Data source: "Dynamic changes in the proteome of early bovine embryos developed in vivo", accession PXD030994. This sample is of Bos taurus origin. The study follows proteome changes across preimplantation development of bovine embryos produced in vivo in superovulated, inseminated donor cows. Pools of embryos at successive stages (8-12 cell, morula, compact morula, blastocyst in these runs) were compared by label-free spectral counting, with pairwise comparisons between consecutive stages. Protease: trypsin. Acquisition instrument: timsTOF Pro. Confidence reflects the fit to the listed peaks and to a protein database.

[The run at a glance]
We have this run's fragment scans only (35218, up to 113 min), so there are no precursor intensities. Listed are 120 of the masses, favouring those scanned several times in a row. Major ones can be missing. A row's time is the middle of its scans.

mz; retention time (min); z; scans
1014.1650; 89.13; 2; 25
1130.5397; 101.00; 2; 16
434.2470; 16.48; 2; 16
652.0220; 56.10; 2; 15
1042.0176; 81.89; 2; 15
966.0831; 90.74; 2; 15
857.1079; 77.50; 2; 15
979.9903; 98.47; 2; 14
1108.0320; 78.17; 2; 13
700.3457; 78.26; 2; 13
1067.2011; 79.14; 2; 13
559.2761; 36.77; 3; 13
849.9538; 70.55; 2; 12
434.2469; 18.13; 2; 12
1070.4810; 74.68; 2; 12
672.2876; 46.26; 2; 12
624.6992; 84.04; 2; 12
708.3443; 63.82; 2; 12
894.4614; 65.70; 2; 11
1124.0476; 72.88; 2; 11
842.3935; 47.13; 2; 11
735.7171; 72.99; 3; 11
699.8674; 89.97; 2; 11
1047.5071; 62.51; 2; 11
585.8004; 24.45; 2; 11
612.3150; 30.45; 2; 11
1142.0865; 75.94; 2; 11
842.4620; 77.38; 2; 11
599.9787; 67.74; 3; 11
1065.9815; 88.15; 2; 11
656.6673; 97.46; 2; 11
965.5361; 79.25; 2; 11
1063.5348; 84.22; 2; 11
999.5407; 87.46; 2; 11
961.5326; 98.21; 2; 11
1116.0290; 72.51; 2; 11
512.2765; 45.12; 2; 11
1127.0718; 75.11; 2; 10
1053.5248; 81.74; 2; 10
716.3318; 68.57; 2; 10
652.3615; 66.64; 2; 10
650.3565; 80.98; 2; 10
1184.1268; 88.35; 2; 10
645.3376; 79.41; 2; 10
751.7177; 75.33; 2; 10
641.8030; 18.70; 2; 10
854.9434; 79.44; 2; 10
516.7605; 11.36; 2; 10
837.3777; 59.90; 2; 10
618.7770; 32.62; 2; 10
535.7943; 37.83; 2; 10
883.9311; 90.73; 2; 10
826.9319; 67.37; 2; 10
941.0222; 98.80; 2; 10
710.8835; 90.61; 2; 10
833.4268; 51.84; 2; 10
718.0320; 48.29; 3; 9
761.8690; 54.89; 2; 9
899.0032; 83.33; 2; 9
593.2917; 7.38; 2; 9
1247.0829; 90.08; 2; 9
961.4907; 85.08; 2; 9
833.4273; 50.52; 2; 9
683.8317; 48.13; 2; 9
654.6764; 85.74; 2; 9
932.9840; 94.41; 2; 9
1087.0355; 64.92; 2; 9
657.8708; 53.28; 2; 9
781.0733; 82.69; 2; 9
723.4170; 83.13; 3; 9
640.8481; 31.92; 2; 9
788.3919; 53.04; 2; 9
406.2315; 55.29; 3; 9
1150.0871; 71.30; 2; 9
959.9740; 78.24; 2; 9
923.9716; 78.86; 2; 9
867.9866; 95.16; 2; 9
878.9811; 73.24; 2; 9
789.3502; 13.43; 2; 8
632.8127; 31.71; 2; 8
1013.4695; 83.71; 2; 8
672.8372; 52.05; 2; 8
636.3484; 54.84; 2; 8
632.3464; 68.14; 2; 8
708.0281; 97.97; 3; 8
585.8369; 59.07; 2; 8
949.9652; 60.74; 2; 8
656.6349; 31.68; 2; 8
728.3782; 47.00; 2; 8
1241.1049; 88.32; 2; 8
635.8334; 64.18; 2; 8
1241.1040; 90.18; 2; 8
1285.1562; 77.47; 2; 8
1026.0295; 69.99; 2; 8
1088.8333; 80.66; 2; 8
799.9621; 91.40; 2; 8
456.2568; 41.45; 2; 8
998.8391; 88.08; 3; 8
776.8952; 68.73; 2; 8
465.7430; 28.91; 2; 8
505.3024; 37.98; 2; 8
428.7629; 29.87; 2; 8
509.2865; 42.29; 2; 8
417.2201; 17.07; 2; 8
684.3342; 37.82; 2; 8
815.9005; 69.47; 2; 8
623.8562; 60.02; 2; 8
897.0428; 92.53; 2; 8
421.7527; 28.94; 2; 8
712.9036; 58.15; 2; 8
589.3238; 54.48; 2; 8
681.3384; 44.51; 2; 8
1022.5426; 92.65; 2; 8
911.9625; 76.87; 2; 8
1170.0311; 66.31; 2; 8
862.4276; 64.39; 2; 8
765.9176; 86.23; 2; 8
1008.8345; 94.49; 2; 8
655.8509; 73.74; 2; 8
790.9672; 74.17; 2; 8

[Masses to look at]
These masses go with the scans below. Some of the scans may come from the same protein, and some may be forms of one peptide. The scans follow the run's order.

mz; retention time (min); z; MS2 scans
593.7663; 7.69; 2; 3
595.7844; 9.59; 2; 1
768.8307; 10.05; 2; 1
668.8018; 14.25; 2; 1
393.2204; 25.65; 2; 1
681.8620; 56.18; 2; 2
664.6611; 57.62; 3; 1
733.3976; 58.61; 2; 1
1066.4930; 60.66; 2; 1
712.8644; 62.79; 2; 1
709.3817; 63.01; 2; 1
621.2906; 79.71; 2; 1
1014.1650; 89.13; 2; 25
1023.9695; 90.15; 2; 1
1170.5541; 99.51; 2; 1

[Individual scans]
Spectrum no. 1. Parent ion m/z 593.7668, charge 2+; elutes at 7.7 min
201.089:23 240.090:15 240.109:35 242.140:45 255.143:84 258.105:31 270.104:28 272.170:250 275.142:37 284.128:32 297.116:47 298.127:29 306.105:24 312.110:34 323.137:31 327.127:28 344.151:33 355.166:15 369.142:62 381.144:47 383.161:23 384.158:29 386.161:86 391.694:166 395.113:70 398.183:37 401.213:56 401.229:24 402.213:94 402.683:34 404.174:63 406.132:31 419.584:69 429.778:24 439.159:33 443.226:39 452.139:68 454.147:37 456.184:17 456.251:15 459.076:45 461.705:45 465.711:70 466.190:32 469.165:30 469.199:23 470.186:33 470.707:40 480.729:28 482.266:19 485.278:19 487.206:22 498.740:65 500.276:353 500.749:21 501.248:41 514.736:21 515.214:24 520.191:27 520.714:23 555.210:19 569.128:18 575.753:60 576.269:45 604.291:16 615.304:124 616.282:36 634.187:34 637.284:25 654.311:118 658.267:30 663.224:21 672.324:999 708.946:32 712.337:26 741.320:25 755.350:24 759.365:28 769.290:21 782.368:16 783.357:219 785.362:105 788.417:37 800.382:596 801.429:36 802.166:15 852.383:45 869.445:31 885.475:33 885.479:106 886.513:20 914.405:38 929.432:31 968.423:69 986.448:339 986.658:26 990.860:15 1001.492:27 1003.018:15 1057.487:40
Interpreted peaks: y2 +PR (272.170); y3 +E (401.213); y4 +V (500.276); y5 +D (615.304); y6 +G (672.324); y7 +Q (800.382); y8 +E (929.432); y9 +G (986.448); y10 +A (1057.487); b2 +EA (201.089); b3 +G (258.105); b5 +EQ (515.214); y2-NH3 (255.143); y4-H2O (482.266); y6-H2O (654.311); y7-H2O (782.368); y7-NH3 (783.357); y7-H2O++ (391.694); y9-H2O (968.423); b4-H2O (369.142); b6-NH3 (555.210); b8-NH3 (769.290)
Match: EAGEQGDVEPR, 0.99

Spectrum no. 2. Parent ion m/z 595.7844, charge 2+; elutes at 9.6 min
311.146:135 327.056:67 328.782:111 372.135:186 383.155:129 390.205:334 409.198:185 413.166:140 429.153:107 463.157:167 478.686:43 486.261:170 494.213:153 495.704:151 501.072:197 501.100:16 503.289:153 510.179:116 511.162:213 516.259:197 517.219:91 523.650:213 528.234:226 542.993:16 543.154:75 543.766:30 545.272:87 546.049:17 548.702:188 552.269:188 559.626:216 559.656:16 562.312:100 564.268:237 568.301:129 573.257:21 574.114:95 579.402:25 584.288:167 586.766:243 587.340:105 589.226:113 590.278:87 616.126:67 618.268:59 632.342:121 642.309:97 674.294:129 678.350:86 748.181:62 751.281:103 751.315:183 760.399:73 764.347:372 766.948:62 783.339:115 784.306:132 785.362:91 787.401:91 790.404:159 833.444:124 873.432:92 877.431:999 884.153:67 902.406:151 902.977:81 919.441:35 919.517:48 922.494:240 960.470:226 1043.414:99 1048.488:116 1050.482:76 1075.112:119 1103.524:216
Interpreted peaks: y3 +SQR (390.205); y4 +L (503.289); y5 +E (632.342); y7 +GT (790.404); y8 +E (919.441); y9 +E (1048.488); y4-NH3 (486.261); y8-NH3 (902.406); b4-H2O (383.155); b8-H2O (783.339); precursor-H2O++ (586.766)
Match: AAEEGTELSQR, 0.90

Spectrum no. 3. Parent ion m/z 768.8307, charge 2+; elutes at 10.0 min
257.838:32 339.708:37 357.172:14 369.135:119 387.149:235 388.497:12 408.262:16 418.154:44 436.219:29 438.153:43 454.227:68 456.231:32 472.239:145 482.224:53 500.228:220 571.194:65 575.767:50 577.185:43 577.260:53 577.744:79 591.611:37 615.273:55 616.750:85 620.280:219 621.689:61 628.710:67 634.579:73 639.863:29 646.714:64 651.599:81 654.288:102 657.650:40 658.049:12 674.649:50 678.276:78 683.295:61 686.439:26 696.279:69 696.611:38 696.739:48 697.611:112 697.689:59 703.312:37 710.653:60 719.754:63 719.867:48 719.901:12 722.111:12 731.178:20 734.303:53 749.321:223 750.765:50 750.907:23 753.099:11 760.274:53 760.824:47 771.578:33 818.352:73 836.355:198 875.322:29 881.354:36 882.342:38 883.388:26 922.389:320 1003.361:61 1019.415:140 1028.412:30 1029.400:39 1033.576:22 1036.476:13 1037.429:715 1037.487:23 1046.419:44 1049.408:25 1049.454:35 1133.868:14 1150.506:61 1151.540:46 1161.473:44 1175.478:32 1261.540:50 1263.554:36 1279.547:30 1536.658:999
Interpreted peaks: y5 (620.280); y6 +E (749.321); y7 +S (836.355); y9 +NS (1037.429); y10 +I (1150.506); y10++ (575.767); y11 +E (1279.547); b4 (387.149); b5 +I (500.228); b10 (1046.419); y7-H2O (818.352); y9-H2O (1019.415); y11-H2O (1261.540); b4-H2O (369.135); b5-H2O (482.224); b7-H2O (683.295); b10-H2O (1028.412); b10-NH3 (1029.400); precursor (1536.658); int EIN (357.172); int NSSE (418.154)
Match: EGAEINSSEEQESK, 0.99

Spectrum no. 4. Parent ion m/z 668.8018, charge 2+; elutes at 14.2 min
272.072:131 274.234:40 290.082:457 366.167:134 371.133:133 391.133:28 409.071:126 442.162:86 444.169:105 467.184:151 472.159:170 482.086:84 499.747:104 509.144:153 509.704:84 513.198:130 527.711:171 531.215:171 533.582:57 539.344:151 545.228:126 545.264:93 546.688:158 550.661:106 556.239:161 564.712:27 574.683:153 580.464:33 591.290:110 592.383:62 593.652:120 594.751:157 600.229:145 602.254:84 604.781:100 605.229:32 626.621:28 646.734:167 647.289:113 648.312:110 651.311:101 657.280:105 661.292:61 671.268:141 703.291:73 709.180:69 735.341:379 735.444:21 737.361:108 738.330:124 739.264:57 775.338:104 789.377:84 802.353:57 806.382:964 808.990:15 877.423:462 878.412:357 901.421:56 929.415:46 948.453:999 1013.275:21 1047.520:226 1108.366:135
Interpreted peaks: y5 (591.290); y6 +G (648.312); y7 +S (735.341); y8 +A (806.382); y9 +A (877.423); y10 +A (948.453); y11 +V (1047.520); b2 +EC[Carbamidomethyl] (290.082); b5 +VAA (531.215); b6 +A (602.254); b2-H2O (272.072); b3-H2O (371.133); b4-H2O (442.162); b5-H2O (513.198); b7-H2O (671.268)
Match: EC[Carbamidomethyl]VAAASGSEEVK, 0.99

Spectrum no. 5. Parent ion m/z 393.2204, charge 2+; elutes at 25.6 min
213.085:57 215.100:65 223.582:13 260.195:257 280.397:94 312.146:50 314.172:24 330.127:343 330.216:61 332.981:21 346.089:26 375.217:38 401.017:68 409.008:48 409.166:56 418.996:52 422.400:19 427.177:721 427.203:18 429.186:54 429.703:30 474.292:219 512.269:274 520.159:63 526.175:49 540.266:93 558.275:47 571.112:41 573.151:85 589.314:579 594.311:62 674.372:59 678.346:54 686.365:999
Interpreted peaks: y2 +IK (260.195); y3 +D (375.217); y4 +V (474.292); y5 +D (589.314); y6 +P (686.365); int PD (213.085); int DV (215.100); int DVD (330.127); int PDVD (427.177)
Match: VPDVDIK, 0.90

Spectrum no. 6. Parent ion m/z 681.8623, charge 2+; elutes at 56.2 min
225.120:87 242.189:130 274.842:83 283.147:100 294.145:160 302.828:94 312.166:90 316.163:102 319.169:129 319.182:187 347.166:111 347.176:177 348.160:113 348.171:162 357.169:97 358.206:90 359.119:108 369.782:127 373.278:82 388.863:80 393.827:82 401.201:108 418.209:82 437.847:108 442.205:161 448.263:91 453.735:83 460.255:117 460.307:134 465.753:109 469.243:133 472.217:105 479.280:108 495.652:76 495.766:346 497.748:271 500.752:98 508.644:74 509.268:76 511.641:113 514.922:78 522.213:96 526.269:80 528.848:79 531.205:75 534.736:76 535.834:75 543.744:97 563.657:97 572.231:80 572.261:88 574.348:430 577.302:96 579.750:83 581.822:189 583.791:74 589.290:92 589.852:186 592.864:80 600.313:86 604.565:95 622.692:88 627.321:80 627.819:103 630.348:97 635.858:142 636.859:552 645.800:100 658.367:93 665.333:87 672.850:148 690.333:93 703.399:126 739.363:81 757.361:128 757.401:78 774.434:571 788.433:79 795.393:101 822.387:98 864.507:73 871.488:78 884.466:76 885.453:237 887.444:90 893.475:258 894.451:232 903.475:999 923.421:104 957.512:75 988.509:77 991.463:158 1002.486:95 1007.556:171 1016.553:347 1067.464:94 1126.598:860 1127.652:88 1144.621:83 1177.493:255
Interpreted peaks: y3 +ILK (373.278); y4 +S (460.307); y5 +N (574.348); y6 +E (703.399); y7 +A (774.434); y8 +E (903.475); y9 +L (1016.553); y10 +Q (1144.621); b3 +FAQ (347.176); b4 +L (460.255); b5 +E (589.290); y7-NH3 (757.401); y8-H2O (885.453); y10-H2O (1126.598); b5-NH3 (572.261); a3 (319.182); precursor-H2O++ (672.850)
Match: FAQLEAENSILK, 0.99

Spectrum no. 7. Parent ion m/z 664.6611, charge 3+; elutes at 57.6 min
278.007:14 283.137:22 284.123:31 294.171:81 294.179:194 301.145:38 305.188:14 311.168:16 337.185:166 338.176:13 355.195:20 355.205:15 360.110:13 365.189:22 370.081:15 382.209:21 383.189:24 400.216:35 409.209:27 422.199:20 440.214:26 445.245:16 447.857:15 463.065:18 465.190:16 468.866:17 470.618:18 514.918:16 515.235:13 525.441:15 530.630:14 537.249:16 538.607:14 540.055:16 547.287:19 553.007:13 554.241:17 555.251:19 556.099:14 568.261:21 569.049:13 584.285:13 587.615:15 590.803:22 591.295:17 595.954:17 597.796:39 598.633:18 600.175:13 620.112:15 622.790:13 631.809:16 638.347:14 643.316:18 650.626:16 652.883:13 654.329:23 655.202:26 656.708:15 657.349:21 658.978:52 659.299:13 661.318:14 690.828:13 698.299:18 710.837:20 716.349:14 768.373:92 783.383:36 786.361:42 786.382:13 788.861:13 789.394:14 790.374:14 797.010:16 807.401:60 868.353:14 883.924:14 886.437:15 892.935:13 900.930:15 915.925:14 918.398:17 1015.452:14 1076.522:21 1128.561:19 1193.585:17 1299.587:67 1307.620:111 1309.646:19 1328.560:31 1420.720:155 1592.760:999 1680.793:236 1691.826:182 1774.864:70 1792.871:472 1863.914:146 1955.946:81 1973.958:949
Interpreted peaks: y2 +FK (294.179); y3 +D (409.209); y7 (807.401); y10 +TER (1193.585); y11 +N (1307.620); y12 +I (1420.720); y13++ +D (768.373); y14 +G (1592.760); y15 +V (1691.826); y16 +T (1792.871); y17 +A (1863.914); b3 +QAT (301.145); b4 +V (400.216); y7-H2O (789.394); y7-NH3 (790.374); y16-H2O (1774.864); b3-H2O (283.137); b3-NH3 (284.123); b4-H2O (382.209); b4-NH3 (383.189); b5-NH3 (440.214); b11-H2O++ (584.285); b13-H2O++ (661.318); b15-H2O++ (783.383); b16-H2O (1680.793); precursor-NH3+++ (658.978)
Match: QATVGDINTERPGMLDFK, 0.99

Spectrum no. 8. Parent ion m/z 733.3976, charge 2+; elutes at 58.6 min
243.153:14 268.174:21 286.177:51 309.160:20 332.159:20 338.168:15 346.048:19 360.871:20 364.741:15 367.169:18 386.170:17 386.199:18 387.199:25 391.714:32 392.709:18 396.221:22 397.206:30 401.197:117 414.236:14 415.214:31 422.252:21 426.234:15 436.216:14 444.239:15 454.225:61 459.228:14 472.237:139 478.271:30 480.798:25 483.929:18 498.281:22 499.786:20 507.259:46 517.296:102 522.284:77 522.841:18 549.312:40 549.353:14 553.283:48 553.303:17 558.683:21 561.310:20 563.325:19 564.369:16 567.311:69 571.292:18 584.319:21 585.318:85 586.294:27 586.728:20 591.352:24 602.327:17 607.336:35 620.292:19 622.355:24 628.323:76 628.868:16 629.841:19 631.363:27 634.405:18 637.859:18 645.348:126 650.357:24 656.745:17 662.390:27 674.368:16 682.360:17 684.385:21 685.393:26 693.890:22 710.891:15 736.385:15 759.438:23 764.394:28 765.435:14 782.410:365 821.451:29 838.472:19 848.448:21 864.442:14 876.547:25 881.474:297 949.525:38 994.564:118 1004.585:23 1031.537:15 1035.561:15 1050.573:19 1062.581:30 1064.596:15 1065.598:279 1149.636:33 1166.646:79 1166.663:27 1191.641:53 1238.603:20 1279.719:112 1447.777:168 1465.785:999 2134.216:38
Interpreted peaks: y4 (517.296); y5 +Q (645.348); y6 +H (782.410); y6++ (391.714); y7 +V (881.474); y8 +L (994.564); y9 +A (1065.598); y10 +T (1166.646); y11 +L (1279.719); b4 (401.197); b5 +A (472.237); b6 +L (585.318); b7 +V (684.385); b8 +H (821.451); b9 +Q (949.525); b10 +L (1062.581); y3-H2O (386.199); y5-NH3 (628.323); y6-H2O (764.394); y7-NH3 (864.442); y10-NH3 (1149.636); y11-H2O++ (631.363); b5-H2O (454.225); b6-H2O (567.311); a5 (444.239); precursor (1465.785); int ELTA (415.214); int LVHQ (478.271)
Match: GELTALVHQLQEK, 0.99

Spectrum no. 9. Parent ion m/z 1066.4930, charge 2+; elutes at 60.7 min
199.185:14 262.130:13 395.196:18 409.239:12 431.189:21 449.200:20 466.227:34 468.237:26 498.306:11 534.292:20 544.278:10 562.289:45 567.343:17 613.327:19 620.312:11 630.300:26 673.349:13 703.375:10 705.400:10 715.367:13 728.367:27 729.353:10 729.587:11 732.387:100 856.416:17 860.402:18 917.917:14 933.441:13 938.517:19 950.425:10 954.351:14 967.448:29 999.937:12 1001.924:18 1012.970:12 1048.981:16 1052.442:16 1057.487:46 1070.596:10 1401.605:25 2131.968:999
Interpreted peaks: y3 +TM[Oxidation]K (395.196); y4 +A (466.227); y6 +VY (728.367); y7 +Q (856.416); b4 (449.200); b5 +L (562.289); b7 +GL (732.387); y8-H2O (967.448); b4-H2O (431.189); b5-H2O (544.278); a5 (534.292); precursor-H2O++ (1057.487); precursor (2131.968)
Match: TSIM[Oxidation]LGLGENDEQVYATM[Oxidation]K, 0.90

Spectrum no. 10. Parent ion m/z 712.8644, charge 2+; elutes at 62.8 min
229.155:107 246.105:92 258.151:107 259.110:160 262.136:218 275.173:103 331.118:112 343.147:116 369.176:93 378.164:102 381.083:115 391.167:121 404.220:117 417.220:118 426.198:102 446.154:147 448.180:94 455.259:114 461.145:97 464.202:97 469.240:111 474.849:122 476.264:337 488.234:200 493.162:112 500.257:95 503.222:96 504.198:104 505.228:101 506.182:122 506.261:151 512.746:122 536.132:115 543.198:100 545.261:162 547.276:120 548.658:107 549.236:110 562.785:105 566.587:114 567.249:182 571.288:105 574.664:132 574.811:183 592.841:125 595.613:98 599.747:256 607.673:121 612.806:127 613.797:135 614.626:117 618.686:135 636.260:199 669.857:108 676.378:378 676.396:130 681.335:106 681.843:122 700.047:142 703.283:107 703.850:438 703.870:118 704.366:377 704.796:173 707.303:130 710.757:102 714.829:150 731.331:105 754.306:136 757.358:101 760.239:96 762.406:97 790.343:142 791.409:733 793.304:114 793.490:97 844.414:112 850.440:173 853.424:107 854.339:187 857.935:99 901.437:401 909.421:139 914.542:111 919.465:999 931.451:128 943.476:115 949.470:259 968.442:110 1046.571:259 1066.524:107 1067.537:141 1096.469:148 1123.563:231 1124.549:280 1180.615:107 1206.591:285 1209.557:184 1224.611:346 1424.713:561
Interpreted peaks: y2 +DK (262.136); y4 +LT (476.264); y6 +SI (676.396); y7 +D (791.409); y8 +Q (919.465); y9 +F (1066.524); y10 +G (1123.563); y11 +T (1224.611); y11++ (612.806); b5 (506.261); b9 (949.470); y11-H2O (1206.591); b7-H2O (731.331); b9-H2O (931.451); precursor-H2O++ (703.870); precursor-NH3++ (704.366); precursor (1424.713); int GFQD (448.180)
Match: SLTGFQDSILTDK, 0.99

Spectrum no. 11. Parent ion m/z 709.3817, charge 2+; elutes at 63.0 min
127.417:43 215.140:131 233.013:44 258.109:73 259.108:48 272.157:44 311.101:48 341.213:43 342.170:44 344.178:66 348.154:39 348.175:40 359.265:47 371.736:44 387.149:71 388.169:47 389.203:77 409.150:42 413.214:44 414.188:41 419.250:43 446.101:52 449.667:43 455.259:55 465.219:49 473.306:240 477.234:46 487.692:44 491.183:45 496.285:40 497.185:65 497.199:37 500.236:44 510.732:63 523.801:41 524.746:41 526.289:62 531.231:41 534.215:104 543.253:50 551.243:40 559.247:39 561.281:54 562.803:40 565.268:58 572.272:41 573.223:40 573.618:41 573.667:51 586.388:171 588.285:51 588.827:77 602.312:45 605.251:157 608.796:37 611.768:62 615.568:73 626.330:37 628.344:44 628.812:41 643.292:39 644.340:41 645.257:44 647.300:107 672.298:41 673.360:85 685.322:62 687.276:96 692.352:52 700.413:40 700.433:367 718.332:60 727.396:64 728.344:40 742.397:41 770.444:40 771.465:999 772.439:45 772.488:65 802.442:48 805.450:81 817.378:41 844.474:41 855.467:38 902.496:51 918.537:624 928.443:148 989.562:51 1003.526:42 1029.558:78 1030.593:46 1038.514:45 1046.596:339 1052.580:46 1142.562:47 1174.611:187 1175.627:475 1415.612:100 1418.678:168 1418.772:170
Interpreted peaks: y3 +IVK (359.265); y4 +N (473.306); y5 +L (586.388); y6 +N (700.433); y7 +A (771.465); y8 +F (918.537); y9 +Q (1046.596); y9++ (523.801); y10 +E (1175.627); b4 (500.236); b5 +F (647.300); b6 +A (718.332); y9-NH3 (1029.558); b8-NH3 (928.443); a2 (215.140); a3 (344.178); int EQ (258.109); int EEQ (387.149); int ANLN (413.214); int NLNI (455.259); int EEQF (534.215)
Match: IEEQFANLNIVK, 0.99

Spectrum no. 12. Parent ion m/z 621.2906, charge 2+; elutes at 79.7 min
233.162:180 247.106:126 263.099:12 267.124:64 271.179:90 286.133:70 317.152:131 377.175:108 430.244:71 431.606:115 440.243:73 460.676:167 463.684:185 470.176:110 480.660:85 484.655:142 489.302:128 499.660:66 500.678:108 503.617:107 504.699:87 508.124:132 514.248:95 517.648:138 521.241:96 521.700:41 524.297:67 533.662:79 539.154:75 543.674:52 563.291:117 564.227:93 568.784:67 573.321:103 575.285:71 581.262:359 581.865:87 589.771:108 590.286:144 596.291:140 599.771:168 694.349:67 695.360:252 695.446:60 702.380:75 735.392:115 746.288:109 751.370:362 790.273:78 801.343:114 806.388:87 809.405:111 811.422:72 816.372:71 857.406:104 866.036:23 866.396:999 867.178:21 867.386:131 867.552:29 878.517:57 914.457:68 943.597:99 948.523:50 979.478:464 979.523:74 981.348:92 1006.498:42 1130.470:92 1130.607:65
Interpreted peaks: y3 +SDR (377.175); y5 +GF (581.262); y6 +L (694.349); y7 +G (751.370); y8 +D (866.396); y9 +L (979.478); b2 +DF (263.099)
Match: DFLDGLGFSDR, 0.99

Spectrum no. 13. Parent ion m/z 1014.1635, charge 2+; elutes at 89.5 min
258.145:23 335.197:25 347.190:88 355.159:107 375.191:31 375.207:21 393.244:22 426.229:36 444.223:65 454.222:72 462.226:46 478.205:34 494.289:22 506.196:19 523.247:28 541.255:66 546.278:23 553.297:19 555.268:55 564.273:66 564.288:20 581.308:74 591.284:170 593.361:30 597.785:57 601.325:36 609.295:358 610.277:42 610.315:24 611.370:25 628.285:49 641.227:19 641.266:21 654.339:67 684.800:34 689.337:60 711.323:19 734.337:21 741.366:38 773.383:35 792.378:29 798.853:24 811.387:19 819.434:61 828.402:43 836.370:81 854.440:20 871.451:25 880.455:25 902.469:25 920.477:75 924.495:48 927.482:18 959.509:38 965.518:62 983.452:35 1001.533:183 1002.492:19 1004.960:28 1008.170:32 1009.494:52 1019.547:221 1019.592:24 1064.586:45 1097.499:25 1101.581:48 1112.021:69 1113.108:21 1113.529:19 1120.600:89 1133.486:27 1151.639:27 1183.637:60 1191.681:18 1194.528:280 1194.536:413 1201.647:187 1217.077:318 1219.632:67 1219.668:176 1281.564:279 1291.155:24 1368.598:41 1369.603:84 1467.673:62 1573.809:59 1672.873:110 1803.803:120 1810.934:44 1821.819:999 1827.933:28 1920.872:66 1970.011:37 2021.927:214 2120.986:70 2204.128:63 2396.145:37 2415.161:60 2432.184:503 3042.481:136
Interpreted peaks: none made
Match: unassigned

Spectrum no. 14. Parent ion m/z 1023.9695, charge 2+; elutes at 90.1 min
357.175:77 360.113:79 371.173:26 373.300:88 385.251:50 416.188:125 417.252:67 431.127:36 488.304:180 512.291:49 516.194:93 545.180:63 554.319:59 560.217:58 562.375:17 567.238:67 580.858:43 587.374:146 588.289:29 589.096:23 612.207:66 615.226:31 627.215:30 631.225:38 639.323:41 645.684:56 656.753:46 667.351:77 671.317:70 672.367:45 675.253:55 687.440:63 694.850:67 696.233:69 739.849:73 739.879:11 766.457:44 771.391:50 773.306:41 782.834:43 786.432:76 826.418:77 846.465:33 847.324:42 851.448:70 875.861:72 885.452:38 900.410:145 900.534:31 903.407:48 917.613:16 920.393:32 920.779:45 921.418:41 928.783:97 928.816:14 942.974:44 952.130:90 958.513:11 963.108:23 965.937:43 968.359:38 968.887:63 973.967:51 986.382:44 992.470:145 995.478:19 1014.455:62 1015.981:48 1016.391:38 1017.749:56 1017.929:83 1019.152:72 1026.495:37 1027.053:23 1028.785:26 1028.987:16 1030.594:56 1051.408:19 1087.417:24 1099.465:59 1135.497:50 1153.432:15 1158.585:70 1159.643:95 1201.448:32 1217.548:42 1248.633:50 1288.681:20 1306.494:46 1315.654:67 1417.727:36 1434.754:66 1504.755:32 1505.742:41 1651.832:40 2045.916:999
Interpreted peaks: y4 (488.304); y5 +V (587.374); y7 +C[Carbamidomethyl]V (846.465); y9 +AL (1030.594); y10 +E (1159.643); y11 +E (1288.681); y12 +E (1417.727); y13 +S (1504.755); y14 +F (1651.832); y14++ (826.418); b5-H2O (612.207)
Match: TM[Oxidation]M[Oxidation]FSEEEALC[Carbamidomethyl]VVDLLK, 0.90

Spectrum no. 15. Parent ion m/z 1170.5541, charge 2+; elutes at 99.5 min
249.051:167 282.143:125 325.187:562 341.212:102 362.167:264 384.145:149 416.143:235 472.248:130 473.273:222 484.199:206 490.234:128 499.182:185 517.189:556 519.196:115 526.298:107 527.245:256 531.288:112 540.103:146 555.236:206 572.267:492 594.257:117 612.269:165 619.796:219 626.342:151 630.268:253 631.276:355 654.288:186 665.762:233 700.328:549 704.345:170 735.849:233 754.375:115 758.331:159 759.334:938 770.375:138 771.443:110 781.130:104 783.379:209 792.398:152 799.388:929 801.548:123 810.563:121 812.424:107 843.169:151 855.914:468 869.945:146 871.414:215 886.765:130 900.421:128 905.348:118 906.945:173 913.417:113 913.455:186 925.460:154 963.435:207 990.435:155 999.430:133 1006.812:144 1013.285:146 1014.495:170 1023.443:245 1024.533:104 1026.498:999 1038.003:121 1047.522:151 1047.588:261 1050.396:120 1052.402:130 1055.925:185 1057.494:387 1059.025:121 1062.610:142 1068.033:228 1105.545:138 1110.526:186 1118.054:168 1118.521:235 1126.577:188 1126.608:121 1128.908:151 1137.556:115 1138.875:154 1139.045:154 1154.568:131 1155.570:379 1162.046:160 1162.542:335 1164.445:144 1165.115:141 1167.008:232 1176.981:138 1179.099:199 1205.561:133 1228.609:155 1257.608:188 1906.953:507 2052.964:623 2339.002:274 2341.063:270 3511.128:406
Interpreted peaks: y3 +M[Oxidation]YS (416.143); y4 +T (517.189); y5 +L (630.268); y6 +Q (758.331); y7 +L (871.414); y8 +W (1057.494); b6 (572.267); b7 +Q (700.328); b8 +V (799.388); b9 +N (913.417); b10 +I (1026.498); b11 +Q (1154.568); y4-H2O (499.182); y5-H2O (612.269); b6-NH3 (555.236); b11-NH3 (1137.556); b17-H2O (1906.953); a11 (1126.577); precursor-NH3++ (1162.046); int IQV (341.212); precursor-NH3++ isotope (1162.542)
Match: DGTGQIQVNIQEWLQLTM[Oxidation]YS, 0.99

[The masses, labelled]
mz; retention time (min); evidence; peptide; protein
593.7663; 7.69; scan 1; EAGEQGDVEPR; G3BP1
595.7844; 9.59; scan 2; AAEEGTELSQR; AKAP9
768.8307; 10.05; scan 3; EGAEINSSEEQESK; NCAPG
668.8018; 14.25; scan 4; EC[Carbamidomethyl]VAAASGSEEVK; KTN1
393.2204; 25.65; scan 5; VPDVDIK; -
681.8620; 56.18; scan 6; FAQLEAENSILK; AKAP9
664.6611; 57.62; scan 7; QATVGDINTERPGMLDFK; DBI
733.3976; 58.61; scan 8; GELTALVHQLQEK; KTN1
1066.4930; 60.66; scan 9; TSIM[Oxidation]LGLGENDEQVYATM[Oxidation]K; LIAS
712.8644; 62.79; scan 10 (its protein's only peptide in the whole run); SLTGFQDSILTDK; COG7 (rests on one peptide)
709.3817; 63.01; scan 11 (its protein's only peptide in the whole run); IEEQFANLNIVK; WDR89 (rests on one peptide)
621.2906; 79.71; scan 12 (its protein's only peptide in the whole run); DFLDGLGFSDR; TYMS (rests on one peptide)
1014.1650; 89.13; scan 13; unassigned; -
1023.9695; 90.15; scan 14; TM[Oxidation]M[Oxidation]FSEEEALC[Carbamidomethyl]VVDLLK; KTN1
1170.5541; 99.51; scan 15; DGTGQIQVNIQEWLQLTM[Oxidation]YS; CAPNS1

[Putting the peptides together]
- Scans 2 and 6: 2 peptides of A-kinase anchoring protein 9 (AKAP9, A0A3Q1MK49). These scans cover residues 923-934 and 1956-1966 of its 4049 residues.
- Scans 4, 8 and 14: 3 peptides of Kinectin 1 (KTN1, A0AAA9SFW6). These scans cover residues 293-309, 325-337 and 1104-1116 of its 1357 residues.